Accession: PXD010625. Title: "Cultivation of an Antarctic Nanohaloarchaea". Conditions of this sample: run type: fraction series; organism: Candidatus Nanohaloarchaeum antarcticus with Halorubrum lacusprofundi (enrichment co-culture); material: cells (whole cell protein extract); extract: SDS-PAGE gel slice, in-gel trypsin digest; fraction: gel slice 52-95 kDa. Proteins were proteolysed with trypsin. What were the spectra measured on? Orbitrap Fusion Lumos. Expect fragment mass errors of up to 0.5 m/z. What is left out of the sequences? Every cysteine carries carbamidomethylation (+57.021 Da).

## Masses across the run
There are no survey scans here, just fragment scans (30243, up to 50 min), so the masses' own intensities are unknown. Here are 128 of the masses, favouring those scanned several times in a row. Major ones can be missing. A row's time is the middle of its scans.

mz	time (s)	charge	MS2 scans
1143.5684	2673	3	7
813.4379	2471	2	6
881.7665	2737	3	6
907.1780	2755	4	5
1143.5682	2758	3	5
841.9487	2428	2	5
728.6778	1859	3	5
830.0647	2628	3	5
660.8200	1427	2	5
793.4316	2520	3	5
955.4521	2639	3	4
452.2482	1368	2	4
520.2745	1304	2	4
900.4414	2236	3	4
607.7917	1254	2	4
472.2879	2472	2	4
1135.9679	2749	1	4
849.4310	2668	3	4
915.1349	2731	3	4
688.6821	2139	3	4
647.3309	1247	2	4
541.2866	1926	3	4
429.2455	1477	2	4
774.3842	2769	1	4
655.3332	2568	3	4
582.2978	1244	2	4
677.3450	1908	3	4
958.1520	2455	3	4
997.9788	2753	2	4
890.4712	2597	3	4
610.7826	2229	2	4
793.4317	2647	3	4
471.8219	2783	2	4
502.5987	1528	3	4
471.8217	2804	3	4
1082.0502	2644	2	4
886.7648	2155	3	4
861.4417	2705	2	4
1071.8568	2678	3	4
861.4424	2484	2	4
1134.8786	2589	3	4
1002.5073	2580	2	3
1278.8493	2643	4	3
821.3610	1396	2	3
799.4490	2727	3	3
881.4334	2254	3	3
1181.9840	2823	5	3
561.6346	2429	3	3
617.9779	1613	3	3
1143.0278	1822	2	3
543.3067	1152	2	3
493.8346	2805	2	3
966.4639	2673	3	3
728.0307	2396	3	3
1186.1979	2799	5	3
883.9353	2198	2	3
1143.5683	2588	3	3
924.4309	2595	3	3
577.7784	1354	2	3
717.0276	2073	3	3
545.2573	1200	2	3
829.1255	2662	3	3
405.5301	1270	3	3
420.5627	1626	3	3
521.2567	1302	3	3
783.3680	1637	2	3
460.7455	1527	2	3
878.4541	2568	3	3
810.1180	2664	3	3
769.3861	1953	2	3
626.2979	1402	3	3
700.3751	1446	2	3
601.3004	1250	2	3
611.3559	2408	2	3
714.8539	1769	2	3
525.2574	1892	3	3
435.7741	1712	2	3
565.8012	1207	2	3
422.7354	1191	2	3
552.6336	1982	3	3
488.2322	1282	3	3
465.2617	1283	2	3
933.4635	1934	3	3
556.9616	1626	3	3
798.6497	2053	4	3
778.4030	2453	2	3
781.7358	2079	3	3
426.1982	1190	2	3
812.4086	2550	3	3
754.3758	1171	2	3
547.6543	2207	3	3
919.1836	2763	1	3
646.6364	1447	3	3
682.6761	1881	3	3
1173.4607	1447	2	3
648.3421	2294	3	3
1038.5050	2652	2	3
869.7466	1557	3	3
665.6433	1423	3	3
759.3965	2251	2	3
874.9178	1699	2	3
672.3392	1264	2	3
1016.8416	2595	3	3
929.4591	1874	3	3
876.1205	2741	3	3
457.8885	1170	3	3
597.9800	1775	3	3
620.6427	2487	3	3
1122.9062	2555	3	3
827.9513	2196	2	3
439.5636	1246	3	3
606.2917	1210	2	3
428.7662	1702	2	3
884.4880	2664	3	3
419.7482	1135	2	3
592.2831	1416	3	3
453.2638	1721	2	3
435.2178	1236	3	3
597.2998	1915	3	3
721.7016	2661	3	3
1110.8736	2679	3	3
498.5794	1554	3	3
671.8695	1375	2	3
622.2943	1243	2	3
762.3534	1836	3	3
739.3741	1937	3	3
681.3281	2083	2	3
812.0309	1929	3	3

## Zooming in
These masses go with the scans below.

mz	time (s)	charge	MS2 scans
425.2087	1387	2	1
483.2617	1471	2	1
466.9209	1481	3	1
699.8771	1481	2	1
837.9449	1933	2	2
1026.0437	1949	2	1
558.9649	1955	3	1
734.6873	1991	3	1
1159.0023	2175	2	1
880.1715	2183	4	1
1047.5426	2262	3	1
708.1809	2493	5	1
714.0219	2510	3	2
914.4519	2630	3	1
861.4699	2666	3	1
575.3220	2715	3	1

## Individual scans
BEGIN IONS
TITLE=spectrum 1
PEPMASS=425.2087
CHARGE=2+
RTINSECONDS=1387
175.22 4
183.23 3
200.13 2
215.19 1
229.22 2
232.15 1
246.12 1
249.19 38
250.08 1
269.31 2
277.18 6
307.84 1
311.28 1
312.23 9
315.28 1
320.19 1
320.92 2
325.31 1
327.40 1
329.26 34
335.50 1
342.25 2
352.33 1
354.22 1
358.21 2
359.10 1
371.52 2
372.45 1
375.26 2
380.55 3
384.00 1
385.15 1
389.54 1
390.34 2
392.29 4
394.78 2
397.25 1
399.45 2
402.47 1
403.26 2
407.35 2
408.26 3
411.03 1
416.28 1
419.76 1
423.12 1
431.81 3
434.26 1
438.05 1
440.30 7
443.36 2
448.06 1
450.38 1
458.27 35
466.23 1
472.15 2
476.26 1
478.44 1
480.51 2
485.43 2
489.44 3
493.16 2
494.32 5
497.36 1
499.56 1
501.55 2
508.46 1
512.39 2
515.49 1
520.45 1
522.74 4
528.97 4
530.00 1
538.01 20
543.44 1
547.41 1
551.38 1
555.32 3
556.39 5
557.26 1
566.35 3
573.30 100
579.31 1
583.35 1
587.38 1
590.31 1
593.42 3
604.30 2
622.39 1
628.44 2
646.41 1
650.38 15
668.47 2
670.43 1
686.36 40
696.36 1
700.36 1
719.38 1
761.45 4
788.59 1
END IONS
Ions assigned: 175.22: y1; 329.26: y3; 458.27: y4; 573.30: y5; 686.36: y6; 277.18: b2; 392.29: b3; 312.23: y3-17; 440.30: y4-18; 555.32: y5-18; 668.47: y6-18; 249.19: a2
Proposed sequence: YLDEPGR [98%]

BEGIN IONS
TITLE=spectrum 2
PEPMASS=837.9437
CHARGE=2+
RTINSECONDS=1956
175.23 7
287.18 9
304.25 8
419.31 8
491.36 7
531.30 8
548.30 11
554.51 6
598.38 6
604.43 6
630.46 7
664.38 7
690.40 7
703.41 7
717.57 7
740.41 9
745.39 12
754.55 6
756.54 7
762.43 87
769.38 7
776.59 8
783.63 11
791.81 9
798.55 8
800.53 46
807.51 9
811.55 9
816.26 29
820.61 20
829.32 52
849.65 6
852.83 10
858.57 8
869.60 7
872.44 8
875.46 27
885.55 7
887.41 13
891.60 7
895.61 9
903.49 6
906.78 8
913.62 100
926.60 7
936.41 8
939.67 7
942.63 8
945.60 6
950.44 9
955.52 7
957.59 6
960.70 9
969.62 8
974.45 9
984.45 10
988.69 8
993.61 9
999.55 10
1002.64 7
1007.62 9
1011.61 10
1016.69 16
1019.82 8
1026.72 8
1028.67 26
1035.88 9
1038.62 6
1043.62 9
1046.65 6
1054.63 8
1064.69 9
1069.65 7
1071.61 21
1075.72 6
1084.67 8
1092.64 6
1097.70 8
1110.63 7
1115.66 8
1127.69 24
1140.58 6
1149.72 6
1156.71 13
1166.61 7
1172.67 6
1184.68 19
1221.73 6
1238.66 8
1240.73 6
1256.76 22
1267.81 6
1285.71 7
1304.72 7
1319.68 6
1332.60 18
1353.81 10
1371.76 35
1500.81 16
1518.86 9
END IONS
Ions assigned: 175.23: y1; 491.36: y4; 604.43: y5; 703.41: y6; 800.53: y7; 913.62: y8; 1028.67: y9; 1127.69: y10; 1256.76: y11; 1371.76: y12; 304.25: b2; 419.31: b3; 548.30: b4; 762.43: b6; 875.46: b7; 1071.61: b9; 1184.68: b10; 1285.71: b11; 1500.81: b13; 895.61: y8-18; 1011.61: y9-17; 1110.63: y10-17; 1353.81: y12-18; 287.18: b2-17; 531.30: b4-17; 630.46: b5-17; 745.39: b6-17; 858.57: b7-17; 955.52: b8-17; 1054.63: b9-17; 1166.61: b10-18; 1267.81: b11-18; 1043.62: a9; 1156.71: a10; 829.32: precursor-18^2+
Proposed sequence: FRDEVDIPVITTNR [99%]

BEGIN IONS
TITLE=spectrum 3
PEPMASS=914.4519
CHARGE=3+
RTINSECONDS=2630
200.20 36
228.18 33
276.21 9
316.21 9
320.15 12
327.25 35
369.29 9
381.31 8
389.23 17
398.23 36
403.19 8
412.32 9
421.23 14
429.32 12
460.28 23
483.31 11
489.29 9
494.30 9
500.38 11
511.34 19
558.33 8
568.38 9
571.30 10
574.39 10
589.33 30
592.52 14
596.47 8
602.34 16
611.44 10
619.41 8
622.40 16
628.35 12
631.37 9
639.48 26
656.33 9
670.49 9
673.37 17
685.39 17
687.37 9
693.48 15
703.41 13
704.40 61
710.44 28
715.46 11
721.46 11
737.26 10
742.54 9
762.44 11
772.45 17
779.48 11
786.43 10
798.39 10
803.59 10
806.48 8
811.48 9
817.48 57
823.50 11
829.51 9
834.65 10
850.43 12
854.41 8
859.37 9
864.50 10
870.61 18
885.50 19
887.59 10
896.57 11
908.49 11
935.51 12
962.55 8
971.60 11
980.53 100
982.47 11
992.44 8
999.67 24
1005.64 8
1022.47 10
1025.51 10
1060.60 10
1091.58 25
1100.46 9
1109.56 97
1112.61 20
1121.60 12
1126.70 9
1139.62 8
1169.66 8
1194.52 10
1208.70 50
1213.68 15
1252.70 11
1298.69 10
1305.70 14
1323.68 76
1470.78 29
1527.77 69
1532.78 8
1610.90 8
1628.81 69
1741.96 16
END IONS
Ions assigned: no ion series assigned
Proposed sequence: no peptide assigned

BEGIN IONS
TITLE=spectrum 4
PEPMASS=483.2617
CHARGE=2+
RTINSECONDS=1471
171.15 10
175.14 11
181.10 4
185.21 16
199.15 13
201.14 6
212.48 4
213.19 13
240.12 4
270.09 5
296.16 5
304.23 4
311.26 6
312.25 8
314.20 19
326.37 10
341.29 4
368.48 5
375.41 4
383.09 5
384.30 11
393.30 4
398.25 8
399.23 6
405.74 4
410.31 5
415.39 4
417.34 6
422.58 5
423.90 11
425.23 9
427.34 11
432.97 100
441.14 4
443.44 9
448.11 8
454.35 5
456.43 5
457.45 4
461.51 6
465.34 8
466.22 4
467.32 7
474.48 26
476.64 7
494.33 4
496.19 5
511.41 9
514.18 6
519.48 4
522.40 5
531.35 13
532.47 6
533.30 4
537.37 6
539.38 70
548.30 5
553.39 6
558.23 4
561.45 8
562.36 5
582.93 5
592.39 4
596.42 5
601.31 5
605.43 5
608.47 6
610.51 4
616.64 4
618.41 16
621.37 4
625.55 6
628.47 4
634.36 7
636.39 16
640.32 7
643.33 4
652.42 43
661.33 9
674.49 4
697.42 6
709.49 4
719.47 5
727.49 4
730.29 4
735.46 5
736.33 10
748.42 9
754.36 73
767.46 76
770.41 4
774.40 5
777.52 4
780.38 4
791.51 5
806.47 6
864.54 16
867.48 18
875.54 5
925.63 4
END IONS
Ions assigned: 175.14: y1; 312.25: y2; 425.23: y3; 539.38: y5; 652.42: y6; 767.46: y7; 384.30: y7^2+; 864.54: y8; 432.97: y8^2+; 199.15: b2; 314.20: b3; 427.34: b4; 791.51: b8; 465.34: y4-17; 423.90: y8-18^2+; 181.10: b2-18; 296.16: b3-18; 636.39: b7-18; 171.15: a2; 474.48: precursor-18^2+
Proposed sequence: TPDLGGIHR [99%]

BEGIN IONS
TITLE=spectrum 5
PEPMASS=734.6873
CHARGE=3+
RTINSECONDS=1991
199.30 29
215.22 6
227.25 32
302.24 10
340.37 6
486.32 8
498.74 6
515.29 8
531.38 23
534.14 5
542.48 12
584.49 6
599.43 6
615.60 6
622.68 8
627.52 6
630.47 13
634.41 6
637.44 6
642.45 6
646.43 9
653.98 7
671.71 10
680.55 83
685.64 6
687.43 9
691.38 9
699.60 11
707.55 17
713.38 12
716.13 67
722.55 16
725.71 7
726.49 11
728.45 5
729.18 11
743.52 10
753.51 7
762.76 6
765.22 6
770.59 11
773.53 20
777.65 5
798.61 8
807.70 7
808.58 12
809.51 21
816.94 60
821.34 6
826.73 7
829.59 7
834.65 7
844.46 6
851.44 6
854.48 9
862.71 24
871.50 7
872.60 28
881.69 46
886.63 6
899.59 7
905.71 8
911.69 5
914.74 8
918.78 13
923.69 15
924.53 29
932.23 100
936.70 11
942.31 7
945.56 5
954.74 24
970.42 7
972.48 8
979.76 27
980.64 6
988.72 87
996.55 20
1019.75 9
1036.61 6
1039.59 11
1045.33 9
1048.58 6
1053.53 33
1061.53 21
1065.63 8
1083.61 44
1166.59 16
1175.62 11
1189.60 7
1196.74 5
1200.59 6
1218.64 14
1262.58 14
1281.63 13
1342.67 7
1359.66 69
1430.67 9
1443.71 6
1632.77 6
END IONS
Ions assigned: 531.38: y4; 646.43: y5; 809.51: y6; 924.53: y7; 1061.53: y8; 1175.62: y9; 1262.58: y10; 1359.66: y11; 680.55: y11^2+; 1430.67: y12; 716.13: y12^2+; 773.53: y13^2+; 1632.77: y14; 816.94: y14^2+; 881.69: y15^2+; 932.23: y16^2+; 988.72: y17^2+; 1045.33: y18^2+; 227.25: b2; 340.37: b3; 1342.67: y11-17; 199.30: a2
Proposed sequence: LLLTESDAPSNHDYDAVWR [99%]

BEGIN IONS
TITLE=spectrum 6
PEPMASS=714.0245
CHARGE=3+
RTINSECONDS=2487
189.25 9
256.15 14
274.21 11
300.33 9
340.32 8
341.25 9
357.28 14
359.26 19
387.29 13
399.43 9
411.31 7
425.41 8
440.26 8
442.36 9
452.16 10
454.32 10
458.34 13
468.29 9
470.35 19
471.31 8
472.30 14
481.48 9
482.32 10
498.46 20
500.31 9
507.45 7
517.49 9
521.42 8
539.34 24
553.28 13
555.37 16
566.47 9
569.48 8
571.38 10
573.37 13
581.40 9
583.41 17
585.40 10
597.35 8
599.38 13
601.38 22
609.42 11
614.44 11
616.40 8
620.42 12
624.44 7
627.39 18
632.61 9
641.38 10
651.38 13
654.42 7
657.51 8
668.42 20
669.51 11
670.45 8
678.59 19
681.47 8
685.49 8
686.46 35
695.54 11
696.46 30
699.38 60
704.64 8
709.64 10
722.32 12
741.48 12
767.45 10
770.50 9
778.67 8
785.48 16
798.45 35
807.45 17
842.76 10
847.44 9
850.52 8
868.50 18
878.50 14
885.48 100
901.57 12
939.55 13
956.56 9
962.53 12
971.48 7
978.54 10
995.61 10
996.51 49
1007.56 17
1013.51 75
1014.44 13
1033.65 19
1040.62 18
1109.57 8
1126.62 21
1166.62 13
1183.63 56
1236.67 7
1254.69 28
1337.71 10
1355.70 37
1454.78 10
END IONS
Ions assigned: 539.34: y4; 699.38: y5; 798.45: y6; 885.48: y7; 1013.51: y8; 507.45: y8^2+; 1126.62: y9; 1183.63: y10; 1254.69: y11; 1355.70: y12; 678.59: y12^2+; 1454.78: y13; 962.53: y18^2+; 274.21: b3; 387.29: b4; 458.34: b5; 573.37: b6; 686.46: b7; 785.48: b8; 521.42: y4-18; 1166.62: y10-17; 1236.67: y11-18; 256.15: b3-18; 440.26: b5-18; 668.42: b7-18; 767.45: b8-18; 939.55: b10-18; 359.26: y3-17 or a4; 996.51: y8-17 or b11-18; 669.51: b7-18 iso1; 1014.44: y8 iso1
Proposed sequence: DTGIADIVTAGLQSVCYQTK [99%]

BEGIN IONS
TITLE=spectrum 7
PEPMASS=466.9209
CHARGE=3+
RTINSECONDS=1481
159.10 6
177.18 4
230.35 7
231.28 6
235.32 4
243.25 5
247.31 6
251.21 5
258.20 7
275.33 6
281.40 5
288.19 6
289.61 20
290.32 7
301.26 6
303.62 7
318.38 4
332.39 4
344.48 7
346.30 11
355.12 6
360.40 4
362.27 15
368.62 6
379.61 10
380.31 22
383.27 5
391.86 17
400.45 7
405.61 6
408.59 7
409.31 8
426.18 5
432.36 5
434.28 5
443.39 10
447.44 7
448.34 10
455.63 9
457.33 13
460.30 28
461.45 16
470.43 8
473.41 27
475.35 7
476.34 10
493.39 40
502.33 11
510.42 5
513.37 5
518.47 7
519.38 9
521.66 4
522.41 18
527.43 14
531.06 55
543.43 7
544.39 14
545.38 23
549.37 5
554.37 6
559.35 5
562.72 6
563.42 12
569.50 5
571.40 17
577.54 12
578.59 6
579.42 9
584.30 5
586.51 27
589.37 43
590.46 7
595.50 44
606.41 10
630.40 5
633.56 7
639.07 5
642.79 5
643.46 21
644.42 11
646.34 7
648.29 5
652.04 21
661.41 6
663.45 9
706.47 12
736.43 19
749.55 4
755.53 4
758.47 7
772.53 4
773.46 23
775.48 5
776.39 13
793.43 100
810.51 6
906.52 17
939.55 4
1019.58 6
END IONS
Ions assigned: 275.33: y2; 346.30: y3; 460.30: y4; 589.37: y5; 736.43: y6; 793.43: y7; 906.52: y8; 1019.58: y9; 510.42: y9^2+; 243.25: b2; 380.31: b3; 493.39: b4; 606.41: b5; 663.45: b6; 332.39: b6^2+; 810.51: b7; 939.55: b8; 470.43: b8^2+; 527.43: b9^2+; 258.20: y2-17; 776.39: y7-17; 362.27: b3-18; 475.35: b4-18; 476.34: b4-17; 590.46: y5 iso1
Proposed sequence: NKHLLGFENAQK [99%]

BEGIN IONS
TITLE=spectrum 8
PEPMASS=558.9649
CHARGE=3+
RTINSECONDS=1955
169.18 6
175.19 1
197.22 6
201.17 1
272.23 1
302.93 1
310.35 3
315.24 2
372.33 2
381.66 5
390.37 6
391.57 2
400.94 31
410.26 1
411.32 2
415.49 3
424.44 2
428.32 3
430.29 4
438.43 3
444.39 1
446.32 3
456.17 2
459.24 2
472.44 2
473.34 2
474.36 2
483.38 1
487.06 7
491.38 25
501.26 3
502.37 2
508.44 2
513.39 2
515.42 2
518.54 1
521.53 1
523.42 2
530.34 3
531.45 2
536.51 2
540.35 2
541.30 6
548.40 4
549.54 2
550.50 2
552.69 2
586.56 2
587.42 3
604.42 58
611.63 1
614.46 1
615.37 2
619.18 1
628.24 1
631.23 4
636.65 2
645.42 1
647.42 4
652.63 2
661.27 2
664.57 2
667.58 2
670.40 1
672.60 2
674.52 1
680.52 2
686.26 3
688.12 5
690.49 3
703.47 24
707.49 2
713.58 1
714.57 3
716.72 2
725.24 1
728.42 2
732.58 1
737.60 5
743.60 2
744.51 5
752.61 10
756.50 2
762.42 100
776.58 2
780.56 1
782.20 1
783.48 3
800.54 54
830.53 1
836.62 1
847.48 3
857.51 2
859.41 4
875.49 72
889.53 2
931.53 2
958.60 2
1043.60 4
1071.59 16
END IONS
Same neutral mass as scan 2, in a different charge state and at about the same time. Recurring here: scan 2's b4, b6, b7, b9, y4, y5, y6 and y7.
Ions assigned: 390.37: y3; 491.38: y4; 604.42: y5; 703.47: y6; 800.54: y7; 400.94: y7^2+; 548.40: b4; 647.42: b5; 762.42: b6; 875.49: b7; 438.43: b7^2+; 487.06: b8^2+; 1071.59: b9; 473.34: y4-18; 587.42: y5-17; 783.48: y7-17; 530.34: b4-18; 857.51: b7-18; 391.57: y3 iso1
Proposed sequence: FRDEVDIPVITTNR [99%]

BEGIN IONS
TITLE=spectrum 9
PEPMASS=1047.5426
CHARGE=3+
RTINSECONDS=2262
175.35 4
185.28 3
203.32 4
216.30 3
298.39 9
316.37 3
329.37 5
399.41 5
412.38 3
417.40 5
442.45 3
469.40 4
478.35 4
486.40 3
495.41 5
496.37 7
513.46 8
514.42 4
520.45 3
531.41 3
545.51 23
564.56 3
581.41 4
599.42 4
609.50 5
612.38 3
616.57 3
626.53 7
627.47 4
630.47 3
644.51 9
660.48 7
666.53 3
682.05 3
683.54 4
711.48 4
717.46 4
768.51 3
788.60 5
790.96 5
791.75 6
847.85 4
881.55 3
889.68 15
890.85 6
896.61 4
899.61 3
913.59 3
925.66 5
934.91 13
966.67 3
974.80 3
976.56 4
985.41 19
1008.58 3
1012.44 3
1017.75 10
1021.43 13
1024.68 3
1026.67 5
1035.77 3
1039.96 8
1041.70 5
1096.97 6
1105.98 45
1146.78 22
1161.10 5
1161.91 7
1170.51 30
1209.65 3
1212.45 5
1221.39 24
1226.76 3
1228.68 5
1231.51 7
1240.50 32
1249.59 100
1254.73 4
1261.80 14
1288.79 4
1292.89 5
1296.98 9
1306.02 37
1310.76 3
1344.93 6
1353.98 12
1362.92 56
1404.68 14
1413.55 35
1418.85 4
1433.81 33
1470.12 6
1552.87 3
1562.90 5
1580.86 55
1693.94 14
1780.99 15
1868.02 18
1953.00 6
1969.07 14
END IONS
Ions assigned: 545.51: y4; 660.48: y5; 788.60: y6; 889.68: y7; 1017.75: y8; 1146.78: y9; 1261.80: y10; 682.05: y11^2+; 1433.81: y12; 1580.86: y13; 1693.94: y14; 847.85: y14^2+; 1780.99: y15; 1868.02: y16; 934.91: y16^2+; 1969.07: y17; 985.41: y17^2+; 1105.98: y20^2+; 1170.51: y21^2+; 1249.59: y23^2+; 1306.02: y24^2+; 1413.55: y26^2+; 1470.12: y27^2+; 203.32: b2; 316.37: b3; 417.40: b4; 531.41: b5; 644.51: b6; 1562.90: y13-18; 1296.98: y24-18^2+; 1353.98: y25-18^2+; 185.28: b2-18; 298.39: b3-18; 399.41: b4-18; 513.46: b5-18; 626.53: b6-18; 683.54: b7-18; 913.59: b9-18; 1026.67: b10-18; 1362.92: y11 or y25^2+; 1404.68: y26-18^2+ or y26-17^2+; 890.85: y7 iso1
Proposed sequence: TTITNLGTELGATSSIFATDEKTKDWLAR [99%]

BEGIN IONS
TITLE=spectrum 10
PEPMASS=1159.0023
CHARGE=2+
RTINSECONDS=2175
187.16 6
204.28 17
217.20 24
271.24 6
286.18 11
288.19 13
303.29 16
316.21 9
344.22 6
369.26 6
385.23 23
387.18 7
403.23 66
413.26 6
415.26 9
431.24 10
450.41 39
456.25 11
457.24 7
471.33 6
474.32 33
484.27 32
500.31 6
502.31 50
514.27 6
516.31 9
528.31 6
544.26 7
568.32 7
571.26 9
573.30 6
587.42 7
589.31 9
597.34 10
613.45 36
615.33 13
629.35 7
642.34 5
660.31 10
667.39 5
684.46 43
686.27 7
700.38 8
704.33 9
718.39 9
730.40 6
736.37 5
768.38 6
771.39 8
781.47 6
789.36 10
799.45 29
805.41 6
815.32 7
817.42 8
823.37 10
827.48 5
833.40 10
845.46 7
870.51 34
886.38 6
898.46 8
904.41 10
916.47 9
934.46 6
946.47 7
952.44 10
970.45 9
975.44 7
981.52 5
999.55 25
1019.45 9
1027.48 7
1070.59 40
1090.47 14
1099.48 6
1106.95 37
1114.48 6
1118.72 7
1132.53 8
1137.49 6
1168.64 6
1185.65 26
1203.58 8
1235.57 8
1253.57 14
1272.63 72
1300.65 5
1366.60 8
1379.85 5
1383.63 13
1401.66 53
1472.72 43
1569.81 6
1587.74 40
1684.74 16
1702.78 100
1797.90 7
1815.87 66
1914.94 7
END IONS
Ions assigned: 204.28: y2; 303.29: y3; 450.41: y4; 613.45: y5; 684.46: y6; 799.45: y7; 870.51: y8; 999.55: y9; 1070.59: y10; 1185.65: y11; 1272.63: y12; 1401.66: y13; 1472.72: y14; 1587.74: y15; 1702.78: y16; 1815.87: y17; 1914.94: y18; 217.20: b2; 288.19: b3; 403.23: b4; 502.31: b5; 615.33: b6; 730.40: b7; 845.46: b8; 916.47: b9; 1132.53: b11; 187.16: y2-17; 286.18: y3-17; 667.39: y6-17; 781.47: y7-18; 981.52: y9-18; 1168.64: y11-17; 1383.63: y13-18; 1569.81: y15-18; 1684.74: y16-18; 1797.90: y17-18; 385.23: b4-18; 484.27: b5-18; 597.34: b6-18; 827.48: b8-18; 898.46: b9-18; 1027.48: b10-18; 1114.48: b11-18; 1300.65: b13-18; 474.32: a5; 587.42: a6; 817.42: a8
Proposed sequence: SEADVIDDAESDAEADAYFVGK [99%]

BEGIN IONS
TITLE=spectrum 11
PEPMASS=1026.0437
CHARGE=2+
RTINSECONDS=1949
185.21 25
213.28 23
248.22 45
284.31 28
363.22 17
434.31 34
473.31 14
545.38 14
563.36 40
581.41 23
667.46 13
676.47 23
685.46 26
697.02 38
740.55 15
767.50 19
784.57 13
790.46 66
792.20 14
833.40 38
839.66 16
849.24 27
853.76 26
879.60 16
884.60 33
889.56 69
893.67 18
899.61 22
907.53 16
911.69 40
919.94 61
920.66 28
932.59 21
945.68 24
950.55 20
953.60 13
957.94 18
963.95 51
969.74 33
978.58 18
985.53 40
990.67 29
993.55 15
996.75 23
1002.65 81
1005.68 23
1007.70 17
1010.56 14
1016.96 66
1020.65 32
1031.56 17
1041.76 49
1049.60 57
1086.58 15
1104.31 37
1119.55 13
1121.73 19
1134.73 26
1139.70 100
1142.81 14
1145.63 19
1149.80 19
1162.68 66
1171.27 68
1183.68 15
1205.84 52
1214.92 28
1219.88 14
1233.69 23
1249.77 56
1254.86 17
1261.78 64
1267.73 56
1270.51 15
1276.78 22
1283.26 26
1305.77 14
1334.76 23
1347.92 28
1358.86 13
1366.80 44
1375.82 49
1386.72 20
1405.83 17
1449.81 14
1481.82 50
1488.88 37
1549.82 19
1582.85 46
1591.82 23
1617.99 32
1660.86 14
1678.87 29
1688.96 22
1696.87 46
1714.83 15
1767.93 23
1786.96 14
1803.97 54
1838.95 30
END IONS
Ions assigned: 248.22: y2; 363.22: y3; 434.31: y4; 563.36: y5; 676.47: y6; 790.46: y7; 889.56: y8; 1002.65: y9; 1139.70: y10; 1267.73: y11; 1366.80: y12; 1481.82: y13; 1582.85: y14; 792.20: y14^2+; 1696.87: y15; 849.24: y15^2+; 1767.93: y16; 884.60: y16^2+; 1838.95: y17; 919.94: y17^2+; 969.74: y18^2+; 213.28: b2; 284.31: b3; 685.46: b7; 784.57: b8; 1049.60: b10; 1162.68: b11; 1261.78: b12; 1375.82: b13; 1488.88: b14; 1617.99: b15; 1688.96: b16; 1803.97: b17; 545.38: y5-18; 1678.87: y15-18; 667.46: b7-18; 767.50: b8-17; 1031.56: b10-18; 1145.63: b11-17; 1358.86: b13-17; 1786.96: b17-17; 185.21: a2; 1134.73: a11; 1016.96: precursor-18^2+
Proposed sequence: LVAANTDVQHLVNIEADTK [99%]

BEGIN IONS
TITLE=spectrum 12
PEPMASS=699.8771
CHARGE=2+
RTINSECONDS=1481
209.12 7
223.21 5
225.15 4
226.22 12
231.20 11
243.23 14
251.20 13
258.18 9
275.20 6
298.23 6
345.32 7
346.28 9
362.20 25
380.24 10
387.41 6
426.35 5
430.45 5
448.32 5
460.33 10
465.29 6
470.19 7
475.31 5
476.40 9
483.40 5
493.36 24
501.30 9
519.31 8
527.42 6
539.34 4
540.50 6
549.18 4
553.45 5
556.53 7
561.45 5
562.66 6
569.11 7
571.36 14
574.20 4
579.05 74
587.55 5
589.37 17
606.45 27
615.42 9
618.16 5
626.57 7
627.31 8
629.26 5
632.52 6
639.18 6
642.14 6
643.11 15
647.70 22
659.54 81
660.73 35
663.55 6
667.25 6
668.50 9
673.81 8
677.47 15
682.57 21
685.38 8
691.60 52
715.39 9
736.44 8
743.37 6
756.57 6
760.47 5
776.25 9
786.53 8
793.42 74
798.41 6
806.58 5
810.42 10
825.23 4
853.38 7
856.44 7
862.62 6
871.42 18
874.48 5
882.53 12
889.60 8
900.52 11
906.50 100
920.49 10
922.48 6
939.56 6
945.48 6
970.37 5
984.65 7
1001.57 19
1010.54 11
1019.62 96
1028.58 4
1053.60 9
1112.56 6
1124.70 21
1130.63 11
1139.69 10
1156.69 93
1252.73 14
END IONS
The same neutral mass as scan 7, in a different charge state and at about the same time. Shared peaks include scan 7's b8, y2, y3, y4, y6, y7, y8 and y9.
Ions assigned: 275.20: y2; 346.28: y3; 460.33: y4; 736.44: y6; 793.42: y7; 906.50: y8; 1019.62: y9; 1156.69: y10; 579.05: y10^2+; 643.11: y11^2+; 243.23: b2; 380.24: b3; 493.36: b4; 606.45: b5; 663.55: b6; 810.42: b7; 939.56: b8; 1053.60: b9; 1124.70: b10; 1252.73: b11; 258.18: y2-17; 571.36: y5-18; 889.60: y8-17; 1001.57: y9-18; 1139.69: y10-17; 225.15: b2-18; 226.22: b2-17; 362.20: b3-18; 475.31: b4-18; 476.40: b4-17; 922.48: b8-17; 465.29: a4; 589.37: y5 or b5-17
Proposed sequence: NKHLLGFENAQK [99%]

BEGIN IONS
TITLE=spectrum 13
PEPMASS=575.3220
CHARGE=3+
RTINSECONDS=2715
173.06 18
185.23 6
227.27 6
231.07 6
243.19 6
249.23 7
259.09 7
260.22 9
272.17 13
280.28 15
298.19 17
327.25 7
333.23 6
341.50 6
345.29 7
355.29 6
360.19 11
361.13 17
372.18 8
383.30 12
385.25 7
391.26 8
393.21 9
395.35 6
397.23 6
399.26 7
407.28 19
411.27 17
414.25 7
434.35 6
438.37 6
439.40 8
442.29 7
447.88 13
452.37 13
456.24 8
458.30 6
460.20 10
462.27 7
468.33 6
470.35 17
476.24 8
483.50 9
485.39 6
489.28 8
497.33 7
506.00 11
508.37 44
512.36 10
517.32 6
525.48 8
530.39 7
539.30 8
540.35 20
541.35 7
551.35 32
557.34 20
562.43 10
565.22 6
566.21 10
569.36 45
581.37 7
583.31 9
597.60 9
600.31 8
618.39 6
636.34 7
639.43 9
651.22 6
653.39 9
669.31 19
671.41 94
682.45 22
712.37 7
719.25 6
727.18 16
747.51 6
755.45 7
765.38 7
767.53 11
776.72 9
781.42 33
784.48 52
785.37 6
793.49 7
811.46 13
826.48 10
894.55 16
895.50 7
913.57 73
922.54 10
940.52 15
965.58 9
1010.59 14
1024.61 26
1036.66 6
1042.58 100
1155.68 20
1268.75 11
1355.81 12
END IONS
Ions assigned: 260.22: y2; 407.28: y3; 508.37: y4; 671.41: y5; 784.48: y6; 913.57: y7; 1042.58: y8; 1155.68: y9; 1268.75: y10; 1355.81: y11; 727.18: y12^2+; 776.72: y13^2+; 173.06: b2; 272.17: b3; 456.24: b5; 569.36: b6; 682.45: b7; 811.46: b8; 940.52: b9; 243.19: y2-17; 653.39: y5-18; 1024.61: y8-18; 551.35: b6-18; 793.49: b8-18; 397.23: b8-18^2+; 922.54: b9-18; 767.53: y13-18^2+ or y6-17; 785.37: y6 iso1
Proposed sequence: TAVPSLIEELYTFLK [99%]

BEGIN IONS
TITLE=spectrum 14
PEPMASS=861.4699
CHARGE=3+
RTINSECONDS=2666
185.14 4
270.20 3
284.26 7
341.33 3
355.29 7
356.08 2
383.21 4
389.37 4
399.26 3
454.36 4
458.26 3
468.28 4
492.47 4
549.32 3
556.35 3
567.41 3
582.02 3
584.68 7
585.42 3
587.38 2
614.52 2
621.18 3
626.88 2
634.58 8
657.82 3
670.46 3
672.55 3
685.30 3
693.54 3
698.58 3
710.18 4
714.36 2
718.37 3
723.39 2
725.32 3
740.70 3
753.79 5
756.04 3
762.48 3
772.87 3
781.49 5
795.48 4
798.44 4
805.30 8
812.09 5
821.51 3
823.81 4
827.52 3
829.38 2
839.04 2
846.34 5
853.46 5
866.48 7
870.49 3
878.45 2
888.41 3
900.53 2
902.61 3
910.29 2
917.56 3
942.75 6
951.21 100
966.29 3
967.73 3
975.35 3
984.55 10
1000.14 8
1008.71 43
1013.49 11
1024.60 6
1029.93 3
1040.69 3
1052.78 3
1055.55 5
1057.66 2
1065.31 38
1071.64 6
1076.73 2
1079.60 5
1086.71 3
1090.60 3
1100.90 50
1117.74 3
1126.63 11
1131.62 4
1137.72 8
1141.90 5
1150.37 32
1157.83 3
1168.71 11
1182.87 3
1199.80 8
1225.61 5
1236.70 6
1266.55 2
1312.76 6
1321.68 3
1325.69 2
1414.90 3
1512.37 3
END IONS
Ions assigned: 389.37: y3; 781.49: y14^2+; 902.61: y16^2+; 951.21: y17^2+; 634.58: y17^3+; 1008.71: y18^2+; 1065.31: y19^2+; 1100.90: y20^2+; 1150.37: y21^2+; 1199.80: y22^2+; 185.14: b2; 284.26: b3; 383.21: b4; 454.36: b5; 567.41: b6
Proposed sequence: LAVVAIDPIEMANSLASIRNDLTR [90%]

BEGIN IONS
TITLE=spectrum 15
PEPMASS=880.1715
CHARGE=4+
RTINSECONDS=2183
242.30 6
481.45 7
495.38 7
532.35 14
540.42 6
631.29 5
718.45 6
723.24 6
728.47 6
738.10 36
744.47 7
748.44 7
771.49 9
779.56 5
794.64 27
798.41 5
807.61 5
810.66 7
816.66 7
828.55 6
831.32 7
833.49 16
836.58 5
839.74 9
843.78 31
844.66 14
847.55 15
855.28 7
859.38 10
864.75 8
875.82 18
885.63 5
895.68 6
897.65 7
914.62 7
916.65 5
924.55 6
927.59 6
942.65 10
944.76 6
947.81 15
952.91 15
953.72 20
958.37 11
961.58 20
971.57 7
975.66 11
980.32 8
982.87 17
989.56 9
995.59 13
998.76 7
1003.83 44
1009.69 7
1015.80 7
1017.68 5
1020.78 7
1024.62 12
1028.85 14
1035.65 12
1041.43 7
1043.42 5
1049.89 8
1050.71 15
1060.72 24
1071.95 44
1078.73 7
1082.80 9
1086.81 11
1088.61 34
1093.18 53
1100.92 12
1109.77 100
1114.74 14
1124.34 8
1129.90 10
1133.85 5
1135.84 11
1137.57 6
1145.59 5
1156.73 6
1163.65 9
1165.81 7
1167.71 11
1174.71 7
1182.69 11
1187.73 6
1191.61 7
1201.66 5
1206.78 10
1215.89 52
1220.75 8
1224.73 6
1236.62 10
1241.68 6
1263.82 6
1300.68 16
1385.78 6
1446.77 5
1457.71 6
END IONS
Ions assigned: 532.35: y6; 833.49: y9; 1035.65: y11; 1191.61: y12; 738.10: y14^2+; 794.64: y15^2+; 952.91: y18^2+; 1003.83: y19^2+; 1109.77: y21^2+; 1215.89: y23^2+; 982.87: y27^3+; 1049.89: y29^3+; 1093.18: y30^3+; 1135.84: y31^3+; 242.30: b2; 989.56: b8; 495.38: b8^2+; 1088.61: b9; 1300.68: b11; 807.61: b14^2+; 916.65: b16^2+; 1457.71: y14-17; 1206.78: y23-18^2+; 859.38: b7-17; 971.57: b8-18; 961.58: a8; 843.78: y16^2+ or y24^3+
Proposed sequence: IQESDM(ox)RLVPDPDTFAVLPWRSDGEDGSAAAR [99%]

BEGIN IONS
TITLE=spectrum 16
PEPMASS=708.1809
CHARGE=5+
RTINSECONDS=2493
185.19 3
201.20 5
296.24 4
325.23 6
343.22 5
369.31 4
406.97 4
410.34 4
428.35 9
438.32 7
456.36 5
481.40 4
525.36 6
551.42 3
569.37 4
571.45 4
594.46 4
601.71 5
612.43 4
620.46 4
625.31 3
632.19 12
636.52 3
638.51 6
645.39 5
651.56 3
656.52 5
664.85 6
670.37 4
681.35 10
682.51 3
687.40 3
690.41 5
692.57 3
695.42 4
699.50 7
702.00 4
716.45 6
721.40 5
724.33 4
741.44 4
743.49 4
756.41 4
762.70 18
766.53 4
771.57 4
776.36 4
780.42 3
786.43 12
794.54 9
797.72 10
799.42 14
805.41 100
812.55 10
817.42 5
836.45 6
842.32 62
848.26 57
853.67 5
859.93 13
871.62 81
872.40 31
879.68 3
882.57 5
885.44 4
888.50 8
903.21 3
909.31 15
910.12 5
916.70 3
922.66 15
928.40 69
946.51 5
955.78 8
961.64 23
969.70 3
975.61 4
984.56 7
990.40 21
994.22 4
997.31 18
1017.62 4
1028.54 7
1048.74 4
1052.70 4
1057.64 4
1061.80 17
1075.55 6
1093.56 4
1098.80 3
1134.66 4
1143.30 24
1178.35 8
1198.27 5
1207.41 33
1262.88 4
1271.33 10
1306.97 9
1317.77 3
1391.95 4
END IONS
Ions assigned: 428.35: y4; 888.50: y8; 1017.62: y9; 797.72: y14^2+; 961.64: y17^2+; 997.31: y18^2+; 1061.80: y19^2+; 1143.30: y20^2+; 762.70: y20^3+; 786.43: y21^3+; 1207.41: y22^2+; 805.41: y22^3+; 1271.33: y23^2+; 848.26: y23^3+; 1306.97: y24^2+; 871.62: y24^3+; 909.31: y25^3+; 1391.95: y26^2+; 928.40: y26^3+; 990.40: y28^3+; 456.36: b5; 569.37: b6; 656.52: b7; 812.55: b9; 296.24: b3-18; 794.54: b9-18; 799.42: b17-18^2+ or y22-18^3+
Proposed sequence: ISIAALSVGLAQGAYEAAKEYAGEREQFGKPIAK [98%]

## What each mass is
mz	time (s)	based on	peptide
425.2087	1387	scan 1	YLDEPGR
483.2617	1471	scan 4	TPDLGGIHR
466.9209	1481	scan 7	NKHLLGFENAQK
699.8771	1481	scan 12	NKHLLGFENAQK
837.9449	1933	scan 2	FRDEVDIPVITTNR
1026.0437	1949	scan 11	LVAANTDVQHLVNIEADTK
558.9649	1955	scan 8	FRDEVDIPVITTNR
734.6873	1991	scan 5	LLLTESDAPSNHDYDAVWR
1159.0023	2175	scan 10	SEADVIDDAESDAEADAYFVGK
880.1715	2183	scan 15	IQESDM(ox)RLVPDPDTFAVLPWRSDGEDGSAAAR
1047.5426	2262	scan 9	TTITNLGTELGATSSIFATDEKTKDWLAR
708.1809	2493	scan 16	ISIAALSVGLAQGAYEAAKEYAGEREQFGKPIAK
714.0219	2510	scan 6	DTGIADIVTAGLQSVCYQTK
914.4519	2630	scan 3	unknown
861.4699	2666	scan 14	LAVVAIDPIEMANSLASIRNDLTR
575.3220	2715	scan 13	TAVPSLIEELYTFLK